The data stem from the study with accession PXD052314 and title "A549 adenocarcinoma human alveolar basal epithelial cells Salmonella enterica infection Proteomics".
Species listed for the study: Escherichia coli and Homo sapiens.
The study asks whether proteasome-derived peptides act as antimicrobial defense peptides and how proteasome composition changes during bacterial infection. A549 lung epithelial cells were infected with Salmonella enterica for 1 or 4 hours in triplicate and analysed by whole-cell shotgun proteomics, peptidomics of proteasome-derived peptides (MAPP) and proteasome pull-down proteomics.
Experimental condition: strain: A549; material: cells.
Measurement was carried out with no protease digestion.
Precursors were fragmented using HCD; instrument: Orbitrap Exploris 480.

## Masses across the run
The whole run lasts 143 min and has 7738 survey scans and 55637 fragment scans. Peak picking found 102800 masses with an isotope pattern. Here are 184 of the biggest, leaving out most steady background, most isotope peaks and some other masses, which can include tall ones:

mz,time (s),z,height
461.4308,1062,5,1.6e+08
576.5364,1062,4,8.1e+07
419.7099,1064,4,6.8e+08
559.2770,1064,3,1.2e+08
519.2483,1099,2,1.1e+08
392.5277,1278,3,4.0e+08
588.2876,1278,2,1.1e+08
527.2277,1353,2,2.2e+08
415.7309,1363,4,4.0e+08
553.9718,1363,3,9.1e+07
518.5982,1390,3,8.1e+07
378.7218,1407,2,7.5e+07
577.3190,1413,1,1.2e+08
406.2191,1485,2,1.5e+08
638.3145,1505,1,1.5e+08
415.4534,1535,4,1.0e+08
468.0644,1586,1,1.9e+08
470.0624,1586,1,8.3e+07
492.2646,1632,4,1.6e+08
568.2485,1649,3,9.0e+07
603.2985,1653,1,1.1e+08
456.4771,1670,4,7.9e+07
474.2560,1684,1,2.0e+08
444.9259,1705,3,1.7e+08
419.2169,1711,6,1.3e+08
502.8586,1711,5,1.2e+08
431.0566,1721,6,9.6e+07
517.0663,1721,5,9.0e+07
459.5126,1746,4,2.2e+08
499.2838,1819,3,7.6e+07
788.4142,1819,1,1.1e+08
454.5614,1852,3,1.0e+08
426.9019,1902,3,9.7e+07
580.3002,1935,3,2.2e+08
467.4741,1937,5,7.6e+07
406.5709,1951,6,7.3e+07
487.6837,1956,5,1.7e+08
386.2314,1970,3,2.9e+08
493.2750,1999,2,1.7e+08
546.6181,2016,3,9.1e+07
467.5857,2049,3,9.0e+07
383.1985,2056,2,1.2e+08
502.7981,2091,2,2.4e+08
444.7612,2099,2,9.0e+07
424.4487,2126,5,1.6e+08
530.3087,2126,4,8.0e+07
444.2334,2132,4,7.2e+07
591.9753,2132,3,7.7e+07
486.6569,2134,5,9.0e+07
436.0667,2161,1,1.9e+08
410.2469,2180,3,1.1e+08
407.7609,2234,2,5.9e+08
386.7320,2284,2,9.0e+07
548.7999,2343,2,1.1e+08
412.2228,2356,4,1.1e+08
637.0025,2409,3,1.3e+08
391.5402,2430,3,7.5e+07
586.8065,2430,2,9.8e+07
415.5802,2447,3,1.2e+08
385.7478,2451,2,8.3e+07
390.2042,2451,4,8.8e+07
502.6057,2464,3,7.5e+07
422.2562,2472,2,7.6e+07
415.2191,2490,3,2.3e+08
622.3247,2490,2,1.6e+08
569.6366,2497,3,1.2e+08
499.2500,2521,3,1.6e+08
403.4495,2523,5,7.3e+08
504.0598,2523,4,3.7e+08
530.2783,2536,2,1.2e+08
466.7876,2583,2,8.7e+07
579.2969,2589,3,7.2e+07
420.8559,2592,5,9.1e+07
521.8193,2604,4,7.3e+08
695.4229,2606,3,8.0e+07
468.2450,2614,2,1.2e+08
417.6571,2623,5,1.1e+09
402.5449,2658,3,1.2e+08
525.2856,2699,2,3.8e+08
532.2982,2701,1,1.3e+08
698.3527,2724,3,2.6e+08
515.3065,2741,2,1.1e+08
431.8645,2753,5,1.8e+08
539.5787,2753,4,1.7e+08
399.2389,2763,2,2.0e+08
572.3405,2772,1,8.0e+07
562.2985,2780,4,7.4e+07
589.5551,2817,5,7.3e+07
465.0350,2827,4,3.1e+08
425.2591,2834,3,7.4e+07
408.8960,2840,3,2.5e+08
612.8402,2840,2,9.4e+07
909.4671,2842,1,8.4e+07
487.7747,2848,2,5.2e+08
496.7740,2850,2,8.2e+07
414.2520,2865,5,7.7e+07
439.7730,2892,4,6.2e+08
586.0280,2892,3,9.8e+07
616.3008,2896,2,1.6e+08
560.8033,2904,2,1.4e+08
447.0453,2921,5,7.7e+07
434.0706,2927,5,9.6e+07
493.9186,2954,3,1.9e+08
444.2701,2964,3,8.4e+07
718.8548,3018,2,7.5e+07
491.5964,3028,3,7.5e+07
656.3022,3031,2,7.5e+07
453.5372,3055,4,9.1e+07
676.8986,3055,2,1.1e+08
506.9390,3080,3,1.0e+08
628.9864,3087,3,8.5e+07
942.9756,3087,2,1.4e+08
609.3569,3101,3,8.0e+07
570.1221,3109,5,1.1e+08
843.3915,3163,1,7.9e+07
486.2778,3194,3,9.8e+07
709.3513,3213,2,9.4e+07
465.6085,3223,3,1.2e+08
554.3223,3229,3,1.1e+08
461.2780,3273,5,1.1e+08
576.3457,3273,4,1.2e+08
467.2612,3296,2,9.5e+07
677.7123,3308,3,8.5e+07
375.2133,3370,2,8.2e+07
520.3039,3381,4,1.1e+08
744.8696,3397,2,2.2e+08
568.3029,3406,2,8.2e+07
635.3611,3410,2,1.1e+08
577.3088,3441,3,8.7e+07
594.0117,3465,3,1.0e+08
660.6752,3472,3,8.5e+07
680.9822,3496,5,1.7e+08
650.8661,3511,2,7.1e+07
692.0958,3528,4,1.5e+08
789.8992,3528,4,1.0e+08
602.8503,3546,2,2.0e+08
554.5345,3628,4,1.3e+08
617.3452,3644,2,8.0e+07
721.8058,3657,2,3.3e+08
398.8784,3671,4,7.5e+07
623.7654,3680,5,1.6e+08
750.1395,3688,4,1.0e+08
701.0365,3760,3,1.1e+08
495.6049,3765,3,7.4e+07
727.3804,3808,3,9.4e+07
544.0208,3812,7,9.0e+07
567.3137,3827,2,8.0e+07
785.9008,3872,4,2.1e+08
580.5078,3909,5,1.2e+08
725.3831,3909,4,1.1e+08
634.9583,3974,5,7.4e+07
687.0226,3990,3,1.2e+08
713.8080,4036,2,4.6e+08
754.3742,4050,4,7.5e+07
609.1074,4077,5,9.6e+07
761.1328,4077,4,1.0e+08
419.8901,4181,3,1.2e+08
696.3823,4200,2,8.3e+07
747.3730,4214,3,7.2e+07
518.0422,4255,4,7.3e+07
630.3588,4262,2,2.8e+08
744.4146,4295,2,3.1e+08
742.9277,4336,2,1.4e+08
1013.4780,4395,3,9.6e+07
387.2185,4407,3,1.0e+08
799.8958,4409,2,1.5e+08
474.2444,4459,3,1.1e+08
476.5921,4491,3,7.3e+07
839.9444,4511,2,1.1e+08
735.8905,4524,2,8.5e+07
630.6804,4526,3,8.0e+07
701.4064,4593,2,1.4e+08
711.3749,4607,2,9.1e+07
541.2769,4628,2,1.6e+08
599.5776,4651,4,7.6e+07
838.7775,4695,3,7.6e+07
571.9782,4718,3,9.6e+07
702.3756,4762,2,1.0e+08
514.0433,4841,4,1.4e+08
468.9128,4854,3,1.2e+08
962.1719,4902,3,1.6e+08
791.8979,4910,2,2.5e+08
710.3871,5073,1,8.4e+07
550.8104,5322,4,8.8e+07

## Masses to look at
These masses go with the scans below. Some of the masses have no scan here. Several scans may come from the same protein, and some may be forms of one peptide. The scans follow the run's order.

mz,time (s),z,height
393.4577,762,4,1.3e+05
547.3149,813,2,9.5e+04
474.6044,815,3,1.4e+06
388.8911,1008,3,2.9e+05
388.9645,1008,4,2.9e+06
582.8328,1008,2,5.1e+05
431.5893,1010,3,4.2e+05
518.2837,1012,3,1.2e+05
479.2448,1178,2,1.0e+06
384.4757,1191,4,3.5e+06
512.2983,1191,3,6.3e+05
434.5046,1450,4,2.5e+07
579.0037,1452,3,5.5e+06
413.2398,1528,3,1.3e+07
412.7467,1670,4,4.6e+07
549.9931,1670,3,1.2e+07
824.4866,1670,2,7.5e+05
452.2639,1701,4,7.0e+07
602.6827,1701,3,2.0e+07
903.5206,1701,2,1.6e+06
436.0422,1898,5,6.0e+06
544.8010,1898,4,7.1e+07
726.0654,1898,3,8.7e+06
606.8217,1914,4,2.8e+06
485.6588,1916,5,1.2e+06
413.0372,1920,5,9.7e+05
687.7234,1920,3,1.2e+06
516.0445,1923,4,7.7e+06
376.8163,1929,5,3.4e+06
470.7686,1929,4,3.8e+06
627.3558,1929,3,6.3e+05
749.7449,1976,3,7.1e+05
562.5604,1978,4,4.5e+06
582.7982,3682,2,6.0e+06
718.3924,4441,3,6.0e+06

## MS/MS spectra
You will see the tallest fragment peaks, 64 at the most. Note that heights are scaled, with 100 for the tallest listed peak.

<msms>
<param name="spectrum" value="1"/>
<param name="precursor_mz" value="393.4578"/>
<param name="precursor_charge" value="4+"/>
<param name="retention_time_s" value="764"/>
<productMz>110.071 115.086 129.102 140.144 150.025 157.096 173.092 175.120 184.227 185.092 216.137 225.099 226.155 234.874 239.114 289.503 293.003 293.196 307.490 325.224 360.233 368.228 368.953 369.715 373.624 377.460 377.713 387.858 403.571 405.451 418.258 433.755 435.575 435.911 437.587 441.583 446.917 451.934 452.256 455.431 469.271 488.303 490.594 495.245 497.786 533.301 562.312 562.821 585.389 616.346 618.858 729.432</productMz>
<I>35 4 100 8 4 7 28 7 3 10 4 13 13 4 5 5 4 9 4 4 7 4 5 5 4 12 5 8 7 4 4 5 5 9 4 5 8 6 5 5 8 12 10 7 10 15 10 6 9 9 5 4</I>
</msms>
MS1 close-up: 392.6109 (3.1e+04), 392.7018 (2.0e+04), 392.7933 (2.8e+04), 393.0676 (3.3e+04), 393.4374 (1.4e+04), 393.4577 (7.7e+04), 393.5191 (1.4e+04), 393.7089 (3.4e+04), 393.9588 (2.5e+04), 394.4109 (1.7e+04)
Top hit: TM[+15.9949]EKAGAHLQGGAKR (99%)
Source protein: Glyceraldehyde-3-phosphate dehydrogenase (GAPDH, P04406)
Identified fragments: 110.071 Imm-H, 175.120 y1, 185.092 b2-CH4SO, 216.137 y4++, 289.503 y8+++, 377.460 precursor-CH4SO++++, 377.713 precursor-CH4SO++++ isotope, 433.755 y8++, 441.583 y13+++, 469.271 y9++, 488.303 y5, 490.594 y14+++, 497.786 y10++, 533.301 y11++, 616.346 y6, 729.432 y7

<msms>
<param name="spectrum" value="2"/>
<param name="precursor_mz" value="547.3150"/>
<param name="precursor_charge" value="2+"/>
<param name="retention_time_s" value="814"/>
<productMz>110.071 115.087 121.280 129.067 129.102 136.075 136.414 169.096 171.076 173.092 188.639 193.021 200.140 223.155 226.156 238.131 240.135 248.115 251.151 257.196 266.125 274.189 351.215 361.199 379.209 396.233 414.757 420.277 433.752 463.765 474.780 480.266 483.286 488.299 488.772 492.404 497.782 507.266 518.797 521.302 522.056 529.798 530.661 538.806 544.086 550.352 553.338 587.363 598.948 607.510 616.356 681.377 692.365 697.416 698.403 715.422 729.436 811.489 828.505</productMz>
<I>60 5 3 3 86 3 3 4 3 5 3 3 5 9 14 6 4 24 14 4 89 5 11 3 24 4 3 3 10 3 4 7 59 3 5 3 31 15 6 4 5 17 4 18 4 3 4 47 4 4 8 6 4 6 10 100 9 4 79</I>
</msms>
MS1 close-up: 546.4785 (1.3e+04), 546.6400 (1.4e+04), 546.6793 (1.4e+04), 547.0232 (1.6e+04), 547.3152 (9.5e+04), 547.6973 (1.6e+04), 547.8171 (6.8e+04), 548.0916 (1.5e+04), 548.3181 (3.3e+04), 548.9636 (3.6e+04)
Top hit: GAHLQGGAKRV (99%)
Source protein: Glyceraldehyde-3-phosphate dehydrogenase (GAPDH, P04406)
Identified fragments: 110.071 Imm-H, 129.067 b2, 200.140 internal AK, 223.155 internal HL-CO, 238.131 a3, 248.115 b3-H2O, 251.151 internal HL, 266.125 b3, 274.189 y2, 351.215 a4, 361.199 b4-H2O, 379.209 b4, 414.757 y8++, 480.266 b10-NH3++, 483.286 y9++, 488.772 b10++, 507.266 b5, 538.806 precursor-NH3++, 587.363 y6, 715.422 y7, 828.505 y8

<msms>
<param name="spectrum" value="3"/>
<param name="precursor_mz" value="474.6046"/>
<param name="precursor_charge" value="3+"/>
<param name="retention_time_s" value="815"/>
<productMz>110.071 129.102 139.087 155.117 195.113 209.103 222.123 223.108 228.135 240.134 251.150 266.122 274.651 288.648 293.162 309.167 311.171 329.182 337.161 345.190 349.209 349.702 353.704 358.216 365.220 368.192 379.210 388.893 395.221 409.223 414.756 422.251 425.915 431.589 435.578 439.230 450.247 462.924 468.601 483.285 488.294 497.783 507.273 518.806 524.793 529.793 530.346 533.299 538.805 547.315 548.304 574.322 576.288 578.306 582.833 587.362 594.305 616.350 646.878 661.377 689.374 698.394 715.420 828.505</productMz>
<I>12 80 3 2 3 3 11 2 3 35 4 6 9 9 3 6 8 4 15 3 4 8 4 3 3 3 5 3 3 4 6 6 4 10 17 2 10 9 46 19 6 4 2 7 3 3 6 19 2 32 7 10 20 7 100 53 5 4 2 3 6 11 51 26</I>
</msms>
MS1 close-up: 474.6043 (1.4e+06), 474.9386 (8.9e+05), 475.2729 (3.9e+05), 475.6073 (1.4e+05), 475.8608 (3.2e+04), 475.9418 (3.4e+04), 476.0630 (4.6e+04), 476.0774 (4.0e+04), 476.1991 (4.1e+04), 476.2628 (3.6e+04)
Compared with scan 2, the neutral mass is about 328.18 Da heavier. Recurring here: scan 2's y6, y7, y8, y8++ and y9++. Moved by the same mass: scan 2's b3 to 594.305 (b6 here).
Top hit: EKAGAHLQGGAKRV (99%)
Source protein: Glyceraldehyde-3-phosphate dehydrogenase (GAPDH, P04406)
Identified fragments: 110.071 Imm-H, 209.103 internal AH, 240.134 b2-H2O, 251.150 internal HL, 288.648 b6-H2O++, 311.171 b3-H2O, 329.182 b3, 337.161 internal AGAH, 345.190 b7-H2O++, 349.702 y7-NH3++, 358.216 y7++, 368.192 b4-H2O, 379.210 internal HLQ, 388.893 y12+++, 409.223 b8-H2O++, 414.756 y8++, 431.589 y13+++, 439.230 b5-H2O, 450.247 internal AHLQ, 468.601 precursor-H2O+++, 483.285 y9++, 518.806 y10++, 530.346 y5, 538.805 y11-NH3++, 547.315 y11++, 574.322 y12-NH3++, 576.288 b6-H2O, 582.833 y12++, 587.362 y6, 594.305 b6, 646.878 y13++, 689.374 b7-H2O, 698.394 y7-NH3, 715.420 y7, 828.505 y8

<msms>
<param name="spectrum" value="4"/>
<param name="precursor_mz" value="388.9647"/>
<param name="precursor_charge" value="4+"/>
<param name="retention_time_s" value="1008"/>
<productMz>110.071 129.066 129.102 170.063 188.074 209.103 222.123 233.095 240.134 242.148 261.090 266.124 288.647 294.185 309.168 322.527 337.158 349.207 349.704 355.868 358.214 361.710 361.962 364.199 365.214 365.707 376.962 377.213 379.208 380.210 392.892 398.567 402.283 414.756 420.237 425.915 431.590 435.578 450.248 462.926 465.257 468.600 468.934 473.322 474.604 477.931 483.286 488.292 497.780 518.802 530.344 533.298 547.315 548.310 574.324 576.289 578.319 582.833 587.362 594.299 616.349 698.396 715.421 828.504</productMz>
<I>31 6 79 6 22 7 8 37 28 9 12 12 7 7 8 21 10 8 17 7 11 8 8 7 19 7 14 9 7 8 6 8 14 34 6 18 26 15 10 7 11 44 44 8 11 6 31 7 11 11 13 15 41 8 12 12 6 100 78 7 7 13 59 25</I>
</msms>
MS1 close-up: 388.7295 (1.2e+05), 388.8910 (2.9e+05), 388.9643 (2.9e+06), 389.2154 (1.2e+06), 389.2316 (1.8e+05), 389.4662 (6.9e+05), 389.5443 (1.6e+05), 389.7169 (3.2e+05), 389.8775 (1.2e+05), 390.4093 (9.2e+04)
Against scan 3, this peptide measures about 131.04 Da heavier. The peaks in common include scan 3's y7++, y8, y8++, y9++, y10++, y11++, y12++ and y13+++.
Top hit: MEKAGAHLQGGAKRV (99%)
Source protein: Glyceraldehyde-3-phosphate dehydrogenase (GAPDH, P04406)
Identified fragments: 110.071 Imm-H, 129.066 internal AG, 209.103 internal AH, 233.095 a2, 242.148 internal LQ, 261.090 b2, 266.124 internal GAH, 294.185 y6++, 322.527 y9+++, 349.704 y7-NH3++, 358.214 y7++, 365.214 y11+++, 379.208 internal HLQ, 402.283 y3, 414.756 y8++, 431.590 y13+++, 450.248 internal AHLQ, 473.322 y4, 474.604 y14+++, 483.286 y9++, 518.802 y10++, 530.344 y5, 547.315 y11++, 574.324 y12-NH3++, 576.289 b12++, 582.833 y12++, 587.362 y6, 698.396 y7-NH3, 715.421 y7, 828.504 y8

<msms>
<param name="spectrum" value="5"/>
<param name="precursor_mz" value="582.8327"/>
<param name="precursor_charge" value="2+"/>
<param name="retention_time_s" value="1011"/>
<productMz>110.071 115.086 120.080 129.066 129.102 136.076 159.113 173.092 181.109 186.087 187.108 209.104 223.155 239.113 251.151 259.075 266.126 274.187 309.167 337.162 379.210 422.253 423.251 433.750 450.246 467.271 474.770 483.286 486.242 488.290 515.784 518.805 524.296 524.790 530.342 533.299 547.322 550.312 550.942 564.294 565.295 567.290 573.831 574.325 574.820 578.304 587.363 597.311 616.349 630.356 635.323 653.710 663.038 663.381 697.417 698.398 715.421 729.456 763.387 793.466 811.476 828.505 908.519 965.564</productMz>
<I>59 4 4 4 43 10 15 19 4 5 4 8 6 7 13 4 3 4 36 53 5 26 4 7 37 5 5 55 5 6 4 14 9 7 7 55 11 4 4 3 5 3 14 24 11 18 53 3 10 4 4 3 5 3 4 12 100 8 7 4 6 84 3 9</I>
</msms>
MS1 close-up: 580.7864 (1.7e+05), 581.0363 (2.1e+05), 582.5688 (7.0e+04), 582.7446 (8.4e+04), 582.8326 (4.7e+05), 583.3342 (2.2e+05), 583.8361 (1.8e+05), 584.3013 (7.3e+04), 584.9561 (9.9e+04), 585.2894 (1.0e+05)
Compared with scan 2, this peptide measures about 71.04 Da heavier. Shared peaks include that scan's y2, y6, y7, y8 and y9++. Shifted by that mass, divided by the ion's charge: that scan's b3 to 337.162 (b4 here), b4 to 450.246 (b5 here), b5 to 578.304 (b6 here), b10++ to 524.296 (b11++ here).
Top hit: AGAHLQGGAKRV (99%)
Source protein: Glyceraldehyde-3-phosphate dehydrogenase (GAPDH, P04406)
Identified fragments: 110.071 Imm-H, 129.066 b2, 181.109 internal AH-CO, 186.087 internal QG, 209.104 internal AH, 223.155 internal HL-CO, 251.151 internal HL, 266.126 internal GAH, 274.187 y2, 309.167 a4, 337.162 b4, 379.210 internal HLQ, 422.253 a5, 450.246 b5, 474.770 y9-NH3++, 483.286 y9++, 515.784 b11-NH3++, 518.805 y10++, 524.296 b11++, 530.342 y5, 550.312 a6, 573.831 precursor-H2O++, 574.325 precursor-NH3++, 578.304 b6, 587.363 y6, 635.323 b7, 698.398 y7-NH3, 715.421 y7, 763.387 b9, 811.476 y8-NH3, 828.505 y8, 965.564 y9

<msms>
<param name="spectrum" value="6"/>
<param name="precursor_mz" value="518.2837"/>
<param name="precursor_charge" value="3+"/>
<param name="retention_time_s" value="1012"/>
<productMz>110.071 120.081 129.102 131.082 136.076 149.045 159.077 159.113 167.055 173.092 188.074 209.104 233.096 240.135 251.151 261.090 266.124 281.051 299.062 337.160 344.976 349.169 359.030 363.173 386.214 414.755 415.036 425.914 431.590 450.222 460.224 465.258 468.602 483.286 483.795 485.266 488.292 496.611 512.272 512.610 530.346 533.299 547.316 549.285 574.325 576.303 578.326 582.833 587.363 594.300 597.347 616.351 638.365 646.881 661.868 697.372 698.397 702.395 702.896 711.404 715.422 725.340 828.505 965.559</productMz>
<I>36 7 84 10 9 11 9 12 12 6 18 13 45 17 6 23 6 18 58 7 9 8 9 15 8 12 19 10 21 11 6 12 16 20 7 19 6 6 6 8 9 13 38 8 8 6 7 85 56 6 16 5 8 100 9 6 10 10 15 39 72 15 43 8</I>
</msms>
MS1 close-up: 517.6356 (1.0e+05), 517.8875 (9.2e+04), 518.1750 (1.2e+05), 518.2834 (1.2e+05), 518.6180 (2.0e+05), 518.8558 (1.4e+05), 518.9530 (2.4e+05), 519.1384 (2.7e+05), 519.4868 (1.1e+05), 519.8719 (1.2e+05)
Same neutral mass as scan 4, at another charge and at about the same time. Recurring here: that scan's y6, y7, y8, y8++, y9++, y11++, y12++ and y13+++.
Top hit: MEKAGAHLQGGAKRV (99%)
Source protein: Glyceraldehyde-3-phosphate dehydrogenase (GAPDH, P04406)
Identified fragments: 110.071 Imm-H, 209.104 internal AH, 233.096 a2, 251.151 internal HL, 261.090 b2, 266.124 internal GAH, 337.160 internal AGAH, 363.173 b7++, 414.755 y8++, 431.590 y13+++, 460.224 b4, 483.286 y9++, 512.610 precursor-NH3+++, 530.346 y5, 547.316 y11++, 574.325 y12-NH3++, 582.833 y12++, 587.363 y6, 638.365 y13-NH3++, 646.881 y13++, 698.397 y7-NH3, 702.395 y14-H2O++, 702.896 y14-NH3++, 711.404 y14++, 715.422 y7, 725.340 b7, 828.505 y8, 965.559 y9

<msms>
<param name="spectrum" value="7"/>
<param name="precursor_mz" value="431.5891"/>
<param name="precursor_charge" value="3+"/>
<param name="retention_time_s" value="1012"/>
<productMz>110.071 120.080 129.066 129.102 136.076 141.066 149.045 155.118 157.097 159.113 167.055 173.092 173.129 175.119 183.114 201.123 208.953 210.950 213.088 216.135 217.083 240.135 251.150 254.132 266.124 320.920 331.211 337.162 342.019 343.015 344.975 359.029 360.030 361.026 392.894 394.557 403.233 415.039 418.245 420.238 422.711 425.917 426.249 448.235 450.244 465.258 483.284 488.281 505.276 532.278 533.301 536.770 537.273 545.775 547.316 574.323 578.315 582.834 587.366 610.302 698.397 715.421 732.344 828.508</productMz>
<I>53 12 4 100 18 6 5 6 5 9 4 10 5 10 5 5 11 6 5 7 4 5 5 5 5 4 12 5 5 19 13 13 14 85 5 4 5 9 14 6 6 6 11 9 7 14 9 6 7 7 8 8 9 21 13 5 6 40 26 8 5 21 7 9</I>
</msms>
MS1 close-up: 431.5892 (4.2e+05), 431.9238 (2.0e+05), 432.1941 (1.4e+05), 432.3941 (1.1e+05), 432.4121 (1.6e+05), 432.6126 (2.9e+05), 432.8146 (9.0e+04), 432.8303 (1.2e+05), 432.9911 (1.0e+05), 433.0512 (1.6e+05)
Compared with scan 5, the neutral mass is about 128.09 Da heavier. Shared peaks include that scan's y6, y7, y8 and y9++. Shifted by that mass: scan 5's b4 to 465.258 (b5 here).
Top hit: KAGAHLQGGAKRV (99%)
Source protein: Glyceraldehyde-3-phosphate dehydrogenase (GAPDH, P04406)
Identified fragments: 110.071 Imm-H, 120.080 b3-H2O++, 183.114 b2-NH3, 240.135 b3-NH3, 266.124 internal GAH, 337.162 internal AGAH, 425.917 precursor-NH3+++, 448.235 b5-NH3, 450.244 internal AHLQ, 465.258 b5, 483.284 y9++, 547.316 y11++, 574.323 y12-NH3++, 582.834 y12++, 587.366 y6, 698.397 y7-NH3, 715.421 y7, 828.508 y8

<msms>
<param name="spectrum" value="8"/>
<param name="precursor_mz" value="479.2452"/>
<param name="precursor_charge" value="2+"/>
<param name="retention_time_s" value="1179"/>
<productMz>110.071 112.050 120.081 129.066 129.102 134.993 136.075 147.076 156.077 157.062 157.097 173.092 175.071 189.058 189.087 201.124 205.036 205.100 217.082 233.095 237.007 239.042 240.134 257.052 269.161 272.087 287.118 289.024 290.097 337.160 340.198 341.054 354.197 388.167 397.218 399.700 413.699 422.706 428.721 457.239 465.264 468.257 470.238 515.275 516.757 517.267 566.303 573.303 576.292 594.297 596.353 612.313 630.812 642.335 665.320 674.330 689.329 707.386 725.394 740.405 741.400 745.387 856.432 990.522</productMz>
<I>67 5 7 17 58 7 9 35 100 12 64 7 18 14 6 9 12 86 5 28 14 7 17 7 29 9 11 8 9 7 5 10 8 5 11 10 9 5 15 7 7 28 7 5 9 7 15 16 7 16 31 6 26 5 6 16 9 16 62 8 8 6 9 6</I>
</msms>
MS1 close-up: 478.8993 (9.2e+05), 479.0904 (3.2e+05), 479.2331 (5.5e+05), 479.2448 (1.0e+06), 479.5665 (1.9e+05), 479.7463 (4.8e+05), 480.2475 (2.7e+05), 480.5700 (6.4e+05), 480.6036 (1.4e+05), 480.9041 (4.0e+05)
Top hit: TMEKAGAHL (99%)
Source protein: Glyceraldehyde-3-phosphate dehydrogenase (GAPDH, P04406)
Identified fragments: 110.071 Imm-H, 205.100 a2, 233.095 b2, 269.161 y2, 337.160 internal AGAH, 340.198 y3, 354.197 y7-H2O++, 397.218 y4, 413.699 b8++, 428.721 y8++, 468.257 y5, 470.238 precursor-H2O++, 596.353 y6, 689.329 b7, 707.386 y7-H2O, 725.394 y7, 856.432 y8

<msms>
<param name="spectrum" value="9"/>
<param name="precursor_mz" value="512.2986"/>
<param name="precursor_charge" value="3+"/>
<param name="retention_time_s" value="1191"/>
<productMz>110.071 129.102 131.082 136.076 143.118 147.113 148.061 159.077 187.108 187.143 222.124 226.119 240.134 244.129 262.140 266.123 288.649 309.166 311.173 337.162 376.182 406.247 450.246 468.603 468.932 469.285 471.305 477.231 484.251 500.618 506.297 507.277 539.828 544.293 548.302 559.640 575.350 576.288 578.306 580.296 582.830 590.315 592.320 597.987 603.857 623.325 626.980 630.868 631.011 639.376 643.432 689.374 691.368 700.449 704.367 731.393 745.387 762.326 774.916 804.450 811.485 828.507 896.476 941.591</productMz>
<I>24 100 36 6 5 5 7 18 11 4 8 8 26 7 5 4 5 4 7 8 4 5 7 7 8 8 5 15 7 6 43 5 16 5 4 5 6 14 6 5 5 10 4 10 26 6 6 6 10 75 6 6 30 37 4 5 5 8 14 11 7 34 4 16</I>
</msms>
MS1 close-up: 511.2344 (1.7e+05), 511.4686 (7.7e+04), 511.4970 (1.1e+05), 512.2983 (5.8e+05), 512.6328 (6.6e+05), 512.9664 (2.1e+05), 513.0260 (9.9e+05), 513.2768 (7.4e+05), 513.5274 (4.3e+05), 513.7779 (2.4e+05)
Compared with scan 3, the neutral mass is about 113.08 Da heavier. Moved by the same mass, divided by the ion's charge: scan 3's y5 to 643.432 (y6 here), y6 to 700.449 (y7 here), y7 to 828.507 (y8 here), y8 to 941.591 (y9 here), y8++ to 471.305 (y9++ here).
Top hit: EKAGAHLQGGAKRVI (99%)
Source protein: Glyceraldehyde-3-phosphate dehydrogenase (GAPDH, P04406)
Identified fragments: 110.071 Imm-H, 240.134 b2-H2O, 288.649 b6-H2O++, 311.173 b3-H2O, 337.162 internal AGAH, 406.247 y8-NH3++, 450.246 internal AHLQ, 469.285 y14+++, 471.305 y9++, 506.297 precursor-H2O+++, 539.828 y10++, 575.350 y11++, 576.288 b6-H2O, 603.857 y12++, 630.868 y13-NH3++, 639.376 y13++, 643.432 y6, 689.374 b7-H2O, 700.449 y7, 811.485 y8-NH3, 828.507 y8, 941.591 y9
Likely also present: SAVDKSTGKENKITITNDK/4 at m/z 513.03, with 147.113 y1, 159.077 b2, 262.140 y2, 376.182 y3, 477.231 y4, 590.315 y5, 691.368 y6, 804.450 y7

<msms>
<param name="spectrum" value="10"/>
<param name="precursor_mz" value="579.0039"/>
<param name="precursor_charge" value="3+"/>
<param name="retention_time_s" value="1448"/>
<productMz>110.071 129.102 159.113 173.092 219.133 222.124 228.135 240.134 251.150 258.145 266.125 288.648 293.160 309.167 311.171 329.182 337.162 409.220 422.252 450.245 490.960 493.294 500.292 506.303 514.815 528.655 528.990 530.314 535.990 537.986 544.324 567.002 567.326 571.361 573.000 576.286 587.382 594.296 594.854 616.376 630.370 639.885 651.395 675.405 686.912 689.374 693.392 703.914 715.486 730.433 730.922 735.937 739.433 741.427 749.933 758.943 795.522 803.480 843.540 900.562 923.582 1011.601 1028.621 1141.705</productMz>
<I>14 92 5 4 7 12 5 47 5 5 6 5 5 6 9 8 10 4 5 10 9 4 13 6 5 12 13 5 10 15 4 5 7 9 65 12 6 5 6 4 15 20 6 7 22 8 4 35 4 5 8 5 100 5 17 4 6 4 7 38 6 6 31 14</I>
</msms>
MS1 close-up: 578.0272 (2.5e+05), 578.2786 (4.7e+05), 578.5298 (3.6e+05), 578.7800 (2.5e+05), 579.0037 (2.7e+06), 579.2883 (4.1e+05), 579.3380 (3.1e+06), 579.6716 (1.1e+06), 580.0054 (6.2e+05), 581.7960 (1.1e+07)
Compared with scan 9, this peptide measures about 200.12 Da heavier. Shifted by that mass, divided by the ion's charge: scan 9's y6 to 843.540 (y8 here), y7 to 900.562 (y9 here), y8 to 1028.621 (y10 here), y9 to 1141.705 (y11 here), y9++ to 571.361 (y11++ here).
Top hit: EKAGAHLQGGAKRVIIS (99%)
Source protein: Glyceraldehyde-3-phosphate dehydrogenase (GAPDH, P04406)
Identified fragments: 110.071 Imm-H, 219.133 y2, 240.134 b2-H2O, 251.150 internal HL, 258.145 b2, 266.125 internal GAH, 288.648 b6-H2O++, 311.171 b3-H2O, 329.182 b3, 337.162 internal AGAH, 409.220 b8-H2O++, 450.245 internal AHLQ, 493.294 y15+++, 506.303 y10-NH3++, 514.815 y10++, 535.990 y16+++, 571.361 y11++, 573.000 precursor-H2O+++, 576.286 b6-H2O, 587.382 y5, 594.296 b6, 639.885 y12++, 675.405 y13++, 689.374 b7-H2O, 693.392 b14-H2O++, 703.914 y14++, 715.486 y6, 730.433 y15-H2O++, 730.922 y15-NH3++, 739.433 y15++, 749.933 b15-H2O++, 758.943 b15++, 803.480 y16++, 843.540 y8, 900.562 y9, 1011.601 y10-NH3, 1028.621 y10, 1141.705 y11

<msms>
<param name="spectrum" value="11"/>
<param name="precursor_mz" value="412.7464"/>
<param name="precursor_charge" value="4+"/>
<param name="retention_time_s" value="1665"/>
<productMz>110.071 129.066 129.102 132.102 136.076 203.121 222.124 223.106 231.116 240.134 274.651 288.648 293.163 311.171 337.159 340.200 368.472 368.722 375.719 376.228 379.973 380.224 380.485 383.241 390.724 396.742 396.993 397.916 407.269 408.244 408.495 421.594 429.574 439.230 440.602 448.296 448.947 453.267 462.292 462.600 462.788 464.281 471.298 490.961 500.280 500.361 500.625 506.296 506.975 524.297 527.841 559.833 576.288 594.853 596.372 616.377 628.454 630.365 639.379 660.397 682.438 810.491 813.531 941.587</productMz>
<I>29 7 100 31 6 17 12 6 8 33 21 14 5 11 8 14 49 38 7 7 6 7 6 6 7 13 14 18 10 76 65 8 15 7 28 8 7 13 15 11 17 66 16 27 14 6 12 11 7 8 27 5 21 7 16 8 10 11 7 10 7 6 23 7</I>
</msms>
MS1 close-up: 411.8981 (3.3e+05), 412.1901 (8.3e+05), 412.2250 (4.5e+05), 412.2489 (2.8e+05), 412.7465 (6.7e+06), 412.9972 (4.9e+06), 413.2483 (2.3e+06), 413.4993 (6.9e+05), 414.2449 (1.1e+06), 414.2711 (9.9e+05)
Relative to scan 10, this peptide measures about 87.03 Da lighter. Moved by the same mass: scan 10's y2 to 132.102 (y1 here), y5 to 500.361 (y4 here), y6 to 628.454 (y5 here), y9 to 813.531 (y8 here), y10 to 941.587 (y9 here).
Top hit: EKAGAHLQGGAKRVII (99%)
Source protein: Glyceraldehyde-3-phosphate dehydrogenase (GAPDH, P04406)
Identified fragments: 110.071 Imm-H, 129.066 internal AG, 132.102 y1, 240.134 b2-H2O, 288.648 b6-H2O++, 311.171 b3-H2O, 380.485 y15++++, 397.916 y11+++, 407.269 y8++, 408.244 precursor-H2O++++, 408.495 precursor-NH3++++, 421.594 y12+++, 439.230 b5-H2O, 440.602 y13+++, 462.788 y9-NH3++, 464.281 y14+++, 471.298 y9++, 500.361 y4, 506.296 b15+++, 506.975 y15+++, 527.841 y10++, 576.288 b6-H2O, 596.372 y11++, 628.454 y5, 660.397 y13++, 813.531 y8, 941.587 y9

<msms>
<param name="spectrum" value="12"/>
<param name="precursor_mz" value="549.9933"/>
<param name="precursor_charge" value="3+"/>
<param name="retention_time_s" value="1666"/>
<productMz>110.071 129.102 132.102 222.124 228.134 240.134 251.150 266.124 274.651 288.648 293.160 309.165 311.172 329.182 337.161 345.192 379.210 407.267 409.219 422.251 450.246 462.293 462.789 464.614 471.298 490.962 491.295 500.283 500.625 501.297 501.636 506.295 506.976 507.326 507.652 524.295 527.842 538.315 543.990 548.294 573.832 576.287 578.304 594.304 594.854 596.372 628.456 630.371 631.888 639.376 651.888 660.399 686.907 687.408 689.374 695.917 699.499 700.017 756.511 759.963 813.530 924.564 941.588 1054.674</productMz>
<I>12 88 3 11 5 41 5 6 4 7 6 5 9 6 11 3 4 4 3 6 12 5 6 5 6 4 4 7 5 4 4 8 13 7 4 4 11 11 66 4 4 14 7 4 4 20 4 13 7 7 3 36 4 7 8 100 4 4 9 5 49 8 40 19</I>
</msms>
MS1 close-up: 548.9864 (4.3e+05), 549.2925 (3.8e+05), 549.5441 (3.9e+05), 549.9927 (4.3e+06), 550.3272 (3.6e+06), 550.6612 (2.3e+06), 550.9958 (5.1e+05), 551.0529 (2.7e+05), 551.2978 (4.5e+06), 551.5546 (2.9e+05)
Same neutral mass as scan 11, at another charge and at about the same time. Recurring here: scan 11's y8, y8++, y9, y9++, y10++, y11++, y13++ and y15+++.
Top hit: EKAGAHLQGGAKRVII (99%)
Source protein: Glyceraldehyde-3-phosphate dehydrogenase (GAPDH, P04406)
Identified fragments: 110.071 Imm-H, 132.102 y1, 240.134 b2-H2O, 251.150 internal HL, 266.124 internal GAH, 288.648 b6-H2O++, 311.172 b3-H2O, 329.182 b3, 337.161 internal AGAH, 345.192 b7-H2O++, 379.210 internal HLQ, 407.267 y8++, 409.219 b8-H2O++, 450.246 internal AHLQ, 462.789 y9-NH3++, 471.298 y9++, 506.976 y15+++, 527.842 y10++, 543.990 precursor-H2O+++, 576.287 b6-H2O, 594.304 b6, 596.372 y11++, 628.456 y5, 631.888 y12++, 651.888 y13-NH3++, 660.399 y13++, 687.408 y14-NH3++, 689.374 b7-H2O, 695.917 y14++, 756.511 y7, 759.963 y15++, 813.530 y8, 924.564 y9-NH3, 941.588 y9, 1054.674 y10

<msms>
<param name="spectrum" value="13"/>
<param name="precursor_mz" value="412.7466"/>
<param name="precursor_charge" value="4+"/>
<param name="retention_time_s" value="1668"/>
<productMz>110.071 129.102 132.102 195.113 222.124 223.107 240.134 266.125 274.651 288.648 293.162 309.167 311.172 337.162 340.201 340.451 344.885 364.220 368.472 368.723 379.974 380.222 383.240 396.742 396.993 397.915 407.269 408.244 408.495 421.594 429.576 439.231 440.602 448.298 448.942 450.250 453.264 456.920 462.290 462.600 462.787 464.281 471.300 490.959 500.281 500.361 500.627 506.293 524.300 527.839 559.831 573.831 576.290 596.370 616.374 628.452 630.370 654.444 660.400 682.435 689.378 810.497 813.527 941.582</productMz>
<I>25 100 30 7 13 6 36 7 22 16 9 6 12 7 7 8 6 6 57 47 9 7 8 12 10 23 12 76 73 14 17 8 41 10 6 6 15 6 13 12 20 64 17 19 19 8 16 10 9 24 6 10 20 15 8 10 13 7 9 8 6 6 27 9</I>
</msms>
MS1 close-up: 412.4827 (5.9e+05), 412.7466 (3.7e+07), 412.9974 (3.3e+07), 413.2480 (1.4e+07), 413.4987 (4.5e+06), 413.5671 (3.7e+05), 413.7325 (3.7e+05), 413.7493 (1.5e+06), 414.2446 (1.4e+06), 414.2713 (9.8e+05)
The same neutral mass as scan 12, at another charge and at about the same time. Shared peaks include that scan's y5, y8, y8++, y9, y9++, y10++, y11++ and y13++.
Top hit: EKAGAHLQGGAKRVII (99%)
Source protein: Glyceraldehyde-3-phosphate dehydrogenase (GAPDH, P04406)
Identified fragments: 110.071 Imm-H, 132.102 y1, 240.134 b2-H2O, 266.125 internal GAH, 288.648 b6-H2O++, 311.172 b3-H2O, 337.162 internal AGAH, 397.915 y11+++, 407.269 y8++, 408.244 precursor-H2O++++, 408.495 precursor-NH3++++, 421.594 y12+++, 439.231 b5-H2O, 440.602 y13+++, 462.787 y9-NH3++, 464.281 y14+++, 471.300 y9++, 500.361 y4, 506.293 b15+++, 527.839 y10++, 576.290 b6-H2O, 596.370 y11++, 628.452 y5, 660.400 y13++, 689.378 b7-H2O, 813.527 y8, 941.582 y9

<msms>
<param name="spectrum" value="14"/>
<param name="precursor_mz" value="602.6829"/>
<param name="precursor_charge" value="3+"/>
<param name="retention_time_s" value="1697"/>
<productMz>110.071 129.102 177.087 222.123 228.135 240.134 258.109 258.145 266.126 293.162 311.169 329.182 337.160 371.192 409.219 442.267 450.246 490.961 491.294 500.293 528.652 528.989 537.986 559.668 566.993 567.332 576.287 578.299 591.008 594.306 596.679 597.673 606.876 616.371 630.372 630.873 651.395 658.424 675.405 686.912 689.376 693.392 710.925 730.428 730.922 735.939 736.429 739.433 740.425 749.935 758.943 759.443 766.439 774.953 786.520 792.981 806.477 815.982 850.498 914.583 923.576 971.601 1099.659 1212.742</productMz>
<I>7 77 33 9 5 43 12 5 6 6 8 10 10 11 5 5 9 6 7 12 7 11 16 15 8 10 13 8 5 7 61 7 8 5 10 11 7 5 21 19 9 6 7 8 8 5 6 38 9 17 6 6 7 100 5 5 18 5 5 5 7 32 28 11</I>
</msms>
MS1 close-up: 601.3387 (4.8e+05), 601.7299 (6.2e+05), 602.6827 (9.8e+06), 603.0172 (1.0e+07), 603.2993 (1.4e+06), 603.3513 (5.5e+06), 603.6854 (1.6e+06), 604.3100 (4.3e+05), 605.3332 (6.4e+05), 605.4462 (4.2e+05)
Compared with scan 10, the neutral mass is about 71.04 Da heavier. The peaks in common include scan 10's b2, b3, b6 and b15++. Shifted by that mass: that scan's y5 to 658.424 (y6 here), y6 to 786.520 (y7 here), y8 to 914.583 (y9 here), y9 to 971.601 (y10 here), y10 to 1099.659 (y11 here).
Top hit: EKAGAHLQGGAKRVIISA (99%)
Source protein: Glyceraldehyde-3-phosphate dehydrogenase (GAPDH, P04406)
Identified fragments: 110.071 Imm-H, 177.087 y2, 240.134 b2-H2O, 258.145 b2, 266.126 internal GAH, 311.169 b3-H2O, 329.182 b3, 337.160 internal AGAH, 409.219 b8-H2O++, 450.246 internal AHLQ, 559.668 y17+++, 576.287 b6-H2O, 594.306 b6, 596.679 precursor-H2O+++, 606.876 y12++, 658.424 y6, 675.405 y13++, 689.376 b7-H2O, 693.392 b14-H2O++, 710.925 y14++, 730.428 y15-H2O++, 730.922 y15-NH3++, 739.433 y15++, 749.935 b15-H2O++, 758.943 b15++, 759.443 b15++ isotope, 766.439 y16-NH3++, 774.953 y16++, 786.520 y7, 806.477 b16-H2O++, 914.583 y9, 971.601 y10, 1099.659 y11, 1212.742 y12

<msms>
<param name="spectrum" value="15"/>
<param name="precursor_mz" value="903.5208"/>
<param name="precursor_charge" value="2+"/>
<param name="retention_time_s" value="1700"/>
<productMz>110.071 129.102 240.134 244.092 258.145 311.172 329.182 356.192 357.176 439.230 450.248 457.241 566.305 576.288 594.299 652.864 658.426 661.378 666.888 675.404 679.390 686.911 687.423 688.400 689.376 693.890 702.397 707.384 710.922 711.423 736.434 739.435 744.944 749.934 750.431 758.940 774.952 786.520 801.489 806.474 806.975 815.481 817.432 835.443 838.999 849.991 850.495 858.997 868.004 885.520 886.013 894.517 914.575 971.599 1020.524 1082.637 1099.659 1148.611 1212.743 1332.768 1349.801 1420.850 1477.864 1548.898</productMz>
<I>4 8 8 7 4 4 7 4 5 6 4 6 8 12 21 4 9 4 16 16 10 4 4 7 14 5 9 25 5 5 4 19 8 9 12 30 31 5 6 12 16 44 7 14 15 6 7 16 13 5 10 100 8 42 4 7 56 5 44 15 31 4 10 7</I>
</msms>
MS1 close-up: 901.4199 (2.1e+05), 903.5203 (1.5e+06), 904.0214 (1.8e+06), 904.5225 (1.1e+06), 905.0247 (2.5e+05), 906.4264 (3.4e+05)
The same neutral mass as scan 14, in a different charge state and at about the same time. Recurring here: scan 14's y9, y10, y11, y12, y13++, y14++, y15++ and y16++.
Top hit: EKAGAHLQGGAKRVIISA (99%)
Source protein: Glyceraldehyde-3-phosphate dehydrogenase (GAPDH, P04406)
Identified fragments: 110.071 Imm-H, 240.134 b2-H2O, 258.145 b2, 311.172 b3-H2O, 329.182 b3, 356.192 internal LQGG, 439.230 b5-H2O, 450.248 internal AHLQ, 457.241 b5, 566.305 b12-NH3++, 576.288 b6-H2O, 594.299 b6, 652.864 b13++, 658.426 y6, 666.888 y13-NH3++, 675.404 y13++, 679.390 a7, 689.376 b7-H2O, 693.890 b14-NH3++, 702.397 b14++, 707.384 b7, 710.922 y14++, 711.423 y14++ isotope, 739.435 y15++, 749.934 b15-H2O++, 750.431 b15-NH3++, 758.940 b15++, 774.952 y16++, 786.520 y7, 806.474 b16-H2O++, 806.975 b16-NH3++, 815.481 b16++, 817.432 b8-H2O, 835.443 b8, 838.999 y17++, 849.991 b17-H2O++, 850.495 b17-H2O++ isotope, 858.997 b17++, 894.517 precursor-H2O++, 914.575 y9, 971.599 y10, 1020.524 b11, 1082.637 y11-NH3, 1099.659 y11, 1148.611 b12, 1212.743 y12, 1332.768 y13-NH3, 1349.801 y13, 1420.850 y14, 1477.864 y15, 1548.898 y16

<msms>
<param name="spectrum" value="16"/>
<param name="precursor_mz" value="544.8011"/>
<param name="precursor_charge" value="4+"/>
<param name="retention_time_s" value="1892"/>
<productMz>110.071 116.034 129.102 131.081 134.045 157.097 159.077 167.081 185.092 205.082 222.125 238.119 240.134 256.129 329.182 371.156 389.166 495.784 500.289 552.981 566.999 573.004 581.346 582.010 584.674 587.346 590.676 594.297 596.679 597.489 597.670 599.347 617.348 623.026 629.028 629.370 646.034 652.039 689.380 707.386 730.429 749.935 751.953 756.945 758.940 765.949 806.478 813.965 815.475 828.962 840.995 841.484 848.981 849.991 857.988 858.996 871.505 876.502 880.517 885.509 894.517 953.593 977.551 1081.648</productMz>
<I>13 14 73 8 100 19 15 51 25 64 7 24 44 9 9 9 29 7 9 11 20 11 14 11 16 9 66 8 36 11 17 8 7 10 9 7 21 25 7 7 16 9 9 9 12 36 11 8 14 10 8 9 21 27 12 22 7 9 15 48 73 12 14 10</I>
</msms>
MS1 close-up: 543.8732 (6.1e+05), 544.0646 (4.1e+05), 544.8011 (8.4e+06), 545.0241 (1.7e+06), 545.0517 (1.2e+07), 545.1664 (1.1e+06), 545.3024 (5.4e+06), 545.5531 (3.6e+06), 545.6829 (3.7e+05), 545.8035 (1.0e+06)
Relative to scan 15, the neutral mass is about 370.15 Da heavier. The peaks in common include that scan's b3, b6, b7, b15++, b16++ and b17++.
Top hit: EKAGAHLQGGAKRVIISAPSAD (99%)
Source protein: Glyceraldehyde-3-phosphate dehydrogenase (GAPDH, P04406)
Identified fragments: 110.071 Imm-H, 116.034 y1-H2O, 131.081 internal SA-CO, 134.045 y1, 159.077 internal SA, 185.092 b4-NH3++, 205.082 y2, 238.119 internal SAP-H2O, 240.134 b2-H2O, 256.129 internal SAP, 329.182 b3, 371.156 y4-H2O, 389.166 y4, 573.004 b17+++, 594.297 b6, 596.679 b18+++, 597.670 y18+++, 629.028 b19+++, 689.380 b7-H2O, 707.386 b7, 749.935 b15-H2O++, 758.940 b15++, 806.478 b16-H2O++, 815.475 b16++, 849.991 b17-H2O++, 858.996 b17++, 885.509 b18-H2O++, 894.517 b18++, 977.551 b20-H2O++

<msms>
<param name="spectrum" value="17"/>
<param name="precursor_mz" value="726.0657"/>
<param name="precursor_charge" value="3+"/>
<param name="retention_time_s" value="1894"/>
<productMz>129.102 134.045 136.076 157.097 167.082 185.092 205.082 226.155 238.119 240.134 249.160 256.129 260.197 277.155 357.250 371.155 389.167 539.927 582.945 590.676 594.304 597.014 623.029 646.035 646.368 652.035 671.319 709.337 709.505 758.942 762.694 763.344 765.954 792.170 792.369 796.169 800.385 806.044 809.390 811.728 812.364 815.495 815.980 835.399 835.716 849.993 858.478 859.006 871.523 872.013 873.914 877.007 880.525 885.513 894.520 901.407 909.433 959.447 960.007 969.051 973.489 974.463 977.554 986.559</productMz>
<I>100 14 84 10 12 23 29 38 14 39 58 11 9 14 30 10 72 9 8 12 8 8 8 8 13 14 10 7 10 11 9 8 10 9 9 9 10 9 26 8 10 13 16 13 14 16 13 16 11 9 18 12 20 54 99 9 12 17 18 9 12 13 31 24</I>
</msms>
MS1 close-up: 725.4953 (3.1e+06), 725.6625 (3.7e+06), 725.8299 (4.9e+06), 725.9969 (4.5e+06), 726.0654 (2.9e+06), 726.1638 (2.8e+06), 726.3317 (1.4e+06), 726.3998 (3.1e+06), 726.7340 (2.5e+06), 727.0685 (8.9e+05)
The same neutral mass as scan 16, at another charge and at about the same time. The peaks in common include scan 16's b6, b15++, b17++, b18++, y1, y2 and y4.
Top hit: EKAGAHLQGGAKRVIISAPSAD (90%)
Source protein: Glyceraldehyde-3-phosphate dehydrogenase (GAPDH, P04406)
Identified fragments: 134.045 y1, 185.092 b4-NH3++, 205.082 y2, 238.119 internal SAP-H2O, 240.134 b2-H2O, 256.129 internal SAP, 371.155 y4-H2O, 389.167 y4, 594.304 b6, 758.942 b15++, 815.495 b16++, 849.993 b17-H2O++, 859.006 b17++, 885.513 b18-H2O++, 894.520 b18++, 977.554 b20-H2O++, 986.559 b20++

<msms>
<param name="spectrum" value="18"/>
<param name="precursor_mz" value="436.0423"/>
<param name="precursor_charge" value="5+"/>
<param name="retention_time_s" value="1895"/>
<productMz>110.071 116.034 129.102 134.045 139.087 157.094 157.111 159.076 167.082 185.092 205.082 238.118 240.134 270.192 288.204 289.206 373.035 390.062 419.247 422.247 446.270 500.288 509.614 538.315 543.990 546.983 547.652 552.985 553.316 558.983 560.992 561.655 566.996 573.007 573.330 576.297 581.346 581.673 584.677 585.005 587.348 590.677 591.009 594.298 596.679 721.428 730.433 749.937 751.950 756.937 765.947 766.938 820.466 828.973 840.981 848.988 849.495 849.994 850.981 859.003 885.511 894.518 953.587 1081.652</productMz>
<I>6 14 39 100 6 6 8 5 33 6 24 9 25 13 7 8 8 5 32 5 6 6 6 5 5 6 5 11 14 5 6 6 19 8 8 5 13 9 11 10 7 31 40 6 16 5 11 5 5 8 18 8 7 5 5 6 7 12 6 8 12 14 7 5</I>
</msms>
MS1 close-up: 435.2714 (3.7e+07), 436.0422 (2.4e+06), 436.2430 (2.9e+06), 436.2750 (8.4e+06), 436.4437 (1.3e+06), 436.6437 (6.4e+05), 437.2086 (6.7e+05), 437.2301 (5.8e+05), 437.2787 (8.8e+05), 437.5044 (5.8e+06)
The same neutral mass as scan 17, at another charge and at about the same time. Recurring here: scan 17's b6, b17++, b18++, y1 and y2.
Top hit: EKAGAHLQGGAKRVIISAPSAD (90%)
Source protein: Glyceraldehyde-3-phosphate dehydrogenase (GAPDH, P04406)
Identified fragments: 110.071 Imm-H, 116.034 y1-H2O, 134.045 y1, 185.092 b4-NH3++, 205.082 y2, 240.134 b2-H2O, 543.990 b16+++, 594.298 b6, 596.679 b18+++, 749.937 b15-H2O++, 849.994 b17-H2O++, 859.003 b17++, 885.511 b18-H2O++, 894.518 b18++

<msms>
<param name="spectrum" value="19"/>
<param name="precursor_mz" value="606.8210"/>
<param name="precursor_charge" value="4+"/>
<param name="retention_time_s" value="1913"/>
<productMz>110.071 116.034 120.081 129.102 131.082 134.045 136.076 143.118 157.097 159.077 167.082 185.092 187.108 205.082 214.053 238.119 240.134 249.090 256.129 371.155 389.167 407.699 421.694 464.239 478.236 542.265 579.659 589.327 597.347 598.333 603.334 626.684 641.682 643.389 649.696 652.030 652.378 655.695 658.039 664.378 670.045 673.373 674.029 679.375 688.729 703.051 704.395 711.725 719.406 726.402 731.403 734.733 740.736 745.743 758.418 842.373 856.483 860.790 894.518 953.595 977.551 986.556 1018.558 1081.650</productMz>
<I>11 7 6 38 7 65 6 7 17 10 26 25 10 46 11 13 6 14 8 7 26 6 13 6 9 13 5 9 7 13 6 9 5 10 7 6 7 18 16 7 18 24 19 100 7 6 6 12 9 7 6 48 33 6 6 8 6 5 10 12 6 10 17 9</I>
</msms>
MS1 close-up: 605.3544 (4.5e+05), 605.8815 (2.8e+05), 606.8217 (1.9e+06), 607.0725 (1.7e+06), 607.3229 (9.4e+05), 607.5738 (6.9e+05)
Relative to scan 16, the neutral mass is about 248.08 Da heavier. Recurring here: that scan's y1, y2 and y4. Moved by the same mass, divided by the ion's charge: that scan's b17+++ to 655.695 (b19+++ here), b18++ to 1018.558 (b20++ here), b18+++ to 679.375 (b20+++ here), b19+++ to 711.725 (b21+++ here).
Top hit: TM[+15.9949]EKAGAHLQGGAKRVIISAPSAD (90%)
Source protein: Glyceraldehyde-3-phosphate dehydrogenase (GAPDH, P04406)
Identified fragments: 110.071 Imm-H, 116.034 y1-H2O, 131.082 internal SA-CO, 134.045 y1, 159.077 internal SA, 185.092 b2-CH4SO, 205.082 y2, 238.119 internal SAP-H2O, 249.090 b2, 256.129 internal SAP, 371.155 y4-H2O, 389.167 y4, 421.694 b8++, 478.236 b9++, 542.265 b10++, 626.684 b18+++, 655.695 b19+++, 679.375 b20+++, 711.725 b21+++, 726.402 y15-H2O++, 740.736 b22+++, 1018.558 b20++

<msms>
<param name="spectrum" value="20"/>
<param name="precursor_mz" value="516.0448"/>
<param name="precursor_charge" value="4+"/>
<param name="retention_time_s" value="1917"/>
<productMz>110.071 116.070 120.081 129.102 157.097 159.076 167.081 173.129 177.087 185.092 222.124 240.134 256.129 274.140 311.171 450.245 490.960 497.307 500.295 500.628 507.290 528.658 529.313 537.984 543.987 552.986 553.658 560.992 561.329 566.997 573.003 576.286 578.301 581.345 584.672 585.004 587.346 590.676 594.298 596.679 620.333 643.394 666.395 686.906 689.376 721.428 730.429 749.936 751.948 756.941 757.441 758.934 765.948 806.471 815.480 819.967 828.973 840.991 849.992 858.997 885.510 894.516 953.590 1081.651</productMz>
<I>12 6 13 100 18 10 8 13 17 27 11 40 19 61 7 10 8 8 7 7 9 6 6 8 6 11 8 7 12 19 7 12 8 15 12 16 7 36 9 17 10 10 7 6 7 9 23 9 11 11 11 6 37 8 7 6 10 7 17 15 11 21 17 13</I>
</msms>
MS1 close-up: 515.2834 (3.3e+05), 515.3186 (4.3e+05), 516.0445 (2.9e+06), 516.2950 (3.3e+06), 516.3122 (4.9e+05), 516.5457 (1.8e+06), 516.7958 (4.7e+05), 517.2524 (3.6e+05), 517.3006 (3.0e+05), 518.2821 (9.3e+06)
Compared with scan 18, this peptide measures about 115.03 Da lighter. Shared peaks include scan 18's b6, b16+++, b17++, b18++ and b18+++.
Top hit: EKAGAHLQGGAKRVIISAPSA (90%)
Source protein: Glyceraldehyde-3-phosphate dehydrogenase (GAPDH, P04406)
Identified fragments: 110.071 Imm-H, 159.076 y2-H2O, 177.087 y2, 185.092 b4-NH3++, 240.134 b2-H2O, 256.129 y3-H2O, 274.140 y3, 311.171 b3-H2O, 450.245 internal AHLQ, 543.987 b16+++, 573.003 b17+++, 576.286 b6-H2O, 594.298 b6, 596.679 b18+++, 689.376 b7-H2O, 749.936 b15-H2O++, 757.441 y8, 758.934 b15++, 806.471 b16-H2O++, 815.480 b16++, 849.992 b17-H2O++, 858.997 b17++, 885.510 b18-H2O++, 894.516 b18++

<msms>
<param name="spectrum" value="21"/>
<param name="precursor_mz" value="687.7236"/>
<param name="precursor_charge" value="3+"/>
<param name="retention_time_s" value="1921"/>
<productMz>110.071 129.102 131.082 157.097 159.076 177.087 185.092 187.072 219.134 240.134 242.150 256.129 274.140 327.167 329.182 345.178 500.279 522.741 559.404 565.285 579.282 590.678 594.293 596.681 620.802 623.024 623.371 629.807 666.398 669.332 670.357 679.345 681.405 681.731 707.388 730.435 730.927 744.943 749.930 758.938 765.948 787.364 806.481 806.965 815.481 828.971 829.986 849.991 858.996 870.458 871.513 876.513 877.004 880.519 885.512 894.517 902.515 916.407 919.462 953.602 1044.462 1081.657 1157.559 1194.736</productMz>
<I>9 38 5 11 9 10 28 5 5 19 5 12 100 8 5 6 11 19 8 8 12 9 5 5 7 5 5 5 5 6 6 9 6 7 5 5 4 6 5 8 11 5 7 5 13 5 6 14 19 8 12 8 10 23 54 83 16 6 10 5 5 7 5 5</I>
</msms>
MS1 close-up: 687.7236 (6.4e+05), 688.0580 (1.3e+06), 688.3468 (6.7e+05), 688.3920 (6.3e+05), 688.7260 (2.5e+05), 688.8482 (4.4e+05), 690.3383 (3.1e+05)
Same neutral mass as scan 20, in a different charge state and at about the same time. Recurring here: scan 20's b15++, b16++, b17++, b18++, y2 and y3.
Top hit: EKAGAHLQGGAKRVIISAPSA (90%)
Source protein: Glyceraldehyde-3-phosphate dehydrogenase (GAPDH, P04406)
Identified fragments: 110.071 Imm-H, 159.076 y2-H2O, 177.087 y2, 185.092 b4-NH3++, 240.134 b2-H2O, 242.150 internal LQ, 256.129 y3-H2O, 274.140 y3, 327.167 y4-H2O, 329.182 b3, 345.178 y4, 707.388 b7, 749.930 b15-H2O++, 758.938 b15++, 806.481 b16-H2O++, 806.965 b16-NH3++, 815.481 b16++, 849.991 b17-H2O++, 858.996 b17++, 885.512 b18-H2O++, 894.517 b18++, 902.515 y19++

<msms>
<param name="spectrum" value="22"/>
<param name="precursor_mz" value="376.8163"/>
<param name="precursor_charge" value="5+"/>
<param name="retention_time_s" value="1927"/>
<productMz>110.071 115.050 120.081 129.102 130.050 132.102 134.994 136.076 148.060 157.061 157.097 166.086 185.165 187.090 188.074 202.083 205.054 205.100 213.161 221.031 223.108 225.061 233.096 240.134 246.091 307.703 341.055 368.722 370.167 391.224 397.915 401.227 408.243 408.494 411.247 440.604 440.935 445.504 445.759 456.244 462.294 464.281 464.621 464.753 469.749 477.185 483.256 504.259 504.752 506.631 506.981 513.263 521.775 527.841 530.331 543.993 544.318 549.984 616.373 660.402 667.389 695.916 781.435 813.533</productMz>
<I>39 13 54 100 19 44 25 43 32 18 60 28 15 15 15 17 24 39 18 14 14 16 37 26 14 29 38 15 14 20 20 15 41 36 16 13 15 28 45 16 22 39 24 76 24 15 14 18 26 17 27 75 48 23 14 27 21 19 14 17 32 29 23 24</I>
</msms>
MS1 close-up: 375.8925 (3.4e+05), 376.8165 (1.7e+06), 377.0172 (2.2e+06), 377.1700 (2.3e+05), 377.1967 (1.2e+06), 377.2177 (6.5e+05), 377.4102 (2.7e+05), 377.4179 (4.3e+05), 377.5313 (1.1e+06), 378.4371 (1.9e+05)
Relative to scan 12, this peptide measures about 232.09 Da heavier. The peaks in common include scan 12's y1, y8, y10++, y13++, y14++ and y15+++.
Top hit: TMEKAGAHLQGGAKRVII (90%)
Source protein: Glyceraldehyde-3-phosphate dehydrogenase (GAPDH, P04406)
Identified fragments: 110.071 Imm-H, 132.102 y1, 205.100 a2, 233.096 b2, 397.915 y11+++, 440.604 y13+++, 440.935 y13+++ isotope, 464.281 y14+++, 506.981 y15+++, 527.841 y10++, 660.402 y13++, 695.916 y14++, 813.533 y8

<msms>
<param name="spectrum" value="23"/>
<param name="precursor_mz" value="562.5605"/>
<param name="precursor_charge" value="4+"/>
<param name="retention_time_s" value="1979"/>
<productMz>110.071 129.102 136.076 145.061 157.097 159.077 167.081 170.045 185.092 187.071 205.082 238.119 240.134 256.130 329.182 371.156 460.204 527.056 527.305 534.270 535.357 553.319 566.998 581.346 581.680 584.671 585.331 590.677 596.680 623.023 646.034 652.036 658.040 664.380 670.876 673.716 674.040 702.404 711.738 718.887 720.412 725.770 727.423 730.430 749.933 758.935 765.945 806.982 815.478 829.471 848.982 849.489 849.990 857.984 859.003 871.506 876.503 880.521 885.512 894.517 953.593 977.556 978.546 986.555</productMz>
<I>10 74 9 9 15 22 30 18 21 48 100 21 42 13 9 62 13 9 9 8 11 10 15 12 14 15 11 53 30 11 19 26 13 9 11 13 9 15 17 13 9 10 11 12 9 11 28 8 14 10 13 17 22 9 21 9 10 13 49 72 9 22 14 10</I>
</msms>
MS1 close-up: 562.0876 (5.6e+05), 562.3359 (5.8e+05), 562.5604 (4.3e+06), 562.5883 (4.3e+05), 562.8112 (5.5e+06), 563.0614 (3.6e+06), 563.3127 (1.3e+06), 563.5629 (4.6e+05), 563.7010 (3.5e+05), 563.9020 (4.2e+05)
Compared with scan 16, the neutral mass is about 71.04 Da heavier. The peaks in common include scan 16's b3, b15++, b16++, b17++, b18++ and b18+++. Shifted by that mass: scan 16's y1 to 205.082 (y2 here), y4 to 460.204 (y5 here).
Top hit: EKAGAHLQGGAKRVIISAPSADA (90%)
Source protein: Glyceraldehyde-3-phosphate dehydrogenase (GAPDH, P04406)
Identified fragments: 110.071 Imm-H, 159.077 internal SA, 185.092 b4-NH3++, 187.071 y2-H2O, 205.082 y2, 238.119 internal SAP-H2O, 240.134 b2-H2O, 256.130 internal SAP, 329.182 b3, 371.156 internal PSAD, 460.204 y5, 596.680 b18+++, 658.040 b20+++, 702.404 b14++, 749.933 b15-H2O++, 758.935 b15++, 815.478 b16++, 849.990 b17-H2O++, 859.003 b17++, 885.512 b18-H2O++, 894.517 b18++, 977.556 b20-H2O++, 986.555 b20++

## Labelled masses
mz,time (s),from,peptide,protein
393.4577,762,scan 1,TM[+15.9949]EKAGAHLQGGAKR,GAPDH
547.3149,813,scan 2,GAHLQGGAKRV,GAPDH
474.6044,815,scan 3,EKAGAHLQGGAKRV,GAPDH
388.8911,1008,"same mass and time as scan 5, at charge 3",AGAHLQGGAKRV,GAPDH
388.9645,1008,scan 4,MEKAGAHLQGGAKRV,GAPDH
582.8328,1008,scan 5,AGAHLQGGAKRV,GAPDH
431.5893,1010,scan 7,KAGAHLQGGAKRV,GAPDH
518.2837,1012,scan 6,MEKAGAHLQGGAKRV,GAPDH
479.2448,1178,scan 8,TMEKAGAHL,GAPDH
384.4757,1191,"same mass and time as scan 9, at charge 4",EKAGAHLQGGAKRVI,GAPDH
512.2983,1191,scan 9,EKAGAHLQGGAKRVI,GAPDH
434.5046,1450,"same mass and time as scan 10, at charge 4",EKAGAHLQGGAKRVIIS,GAPDH
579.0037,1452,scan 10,EKAGAHLQGGAKRVIIS,GAPDH
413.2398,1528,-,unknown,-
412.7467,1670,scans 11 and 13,EKAGAHLQGGAKRVII,GAPDH
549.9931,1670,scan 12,EKAGAHLQGGAKRVII,GAPDH
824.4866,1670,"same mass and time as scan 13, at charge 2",EKAGAHLQGGAKRVII,GAPDH
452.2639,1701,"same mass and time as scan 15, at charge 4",EKAGAHLQGGAKRVIISA,GAPDH
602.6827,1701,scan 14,EKAGAHLQGGAKRVIISA,GAPDH
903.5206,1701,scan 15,EKAGAHLQGGAKRVIISA,GAPDH
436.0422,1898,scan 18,EKAGAHLQGGAKRVIISAPSAD,GAPDH
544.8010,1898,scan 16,EKAGAHLQGGAKRVIISAPSAD,GAPDH
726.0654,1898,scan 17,EKAGAHLQGGAKRVIISAPSAD,GAPDH
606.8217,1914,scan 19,TM[+15.9949]EKAGAHLQGGAKRVIISAPSAD,GAPDH
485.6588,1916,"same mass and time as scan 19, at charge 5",TM[+15.9949]EKAGAHLQGGAKRVIISAPSAD,GAPDH
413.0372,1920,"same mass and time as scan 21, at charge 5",EKAGAHLQGGAKRVIISAPSA,GAPDH
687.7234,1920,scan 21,EKAGAHLQGGAKRVIISAPSA,GAPDH
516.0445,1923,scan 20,EKAGAHLQGGAKRVIISAPSA,GAPDH
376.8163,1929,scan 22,TMEKAGAHLQGGAKRVII,GAPDH
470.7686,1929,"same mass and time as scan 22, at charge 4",TMEKAGAHLQGGAKRVII,GAPDH
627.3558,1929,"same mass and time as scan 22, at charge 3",TMEKAGAHLQGGAKRVII,GAPDH
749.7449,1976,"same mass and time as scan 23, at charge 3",EKAGAHLQGGAKRVIISAPSADA,GAPDH
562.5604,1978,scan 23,EKAGAHLQGGAKRVIISAPSADA,GAPDH
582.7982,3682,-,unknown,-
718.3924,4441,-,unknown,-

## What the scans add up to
- Scans 1, 2, 3, 4, 5, 6, 7, 8, 9, 10, 11, 12, 13, 14, 15, 16, 17, 18, 19, 20, 21, 22 and 23: 16 peptides of Glyceraldehyde-3-phosphate dehydrogenase (GAPDH, P04406). These scans cover residues 104-128 of its 335 residues.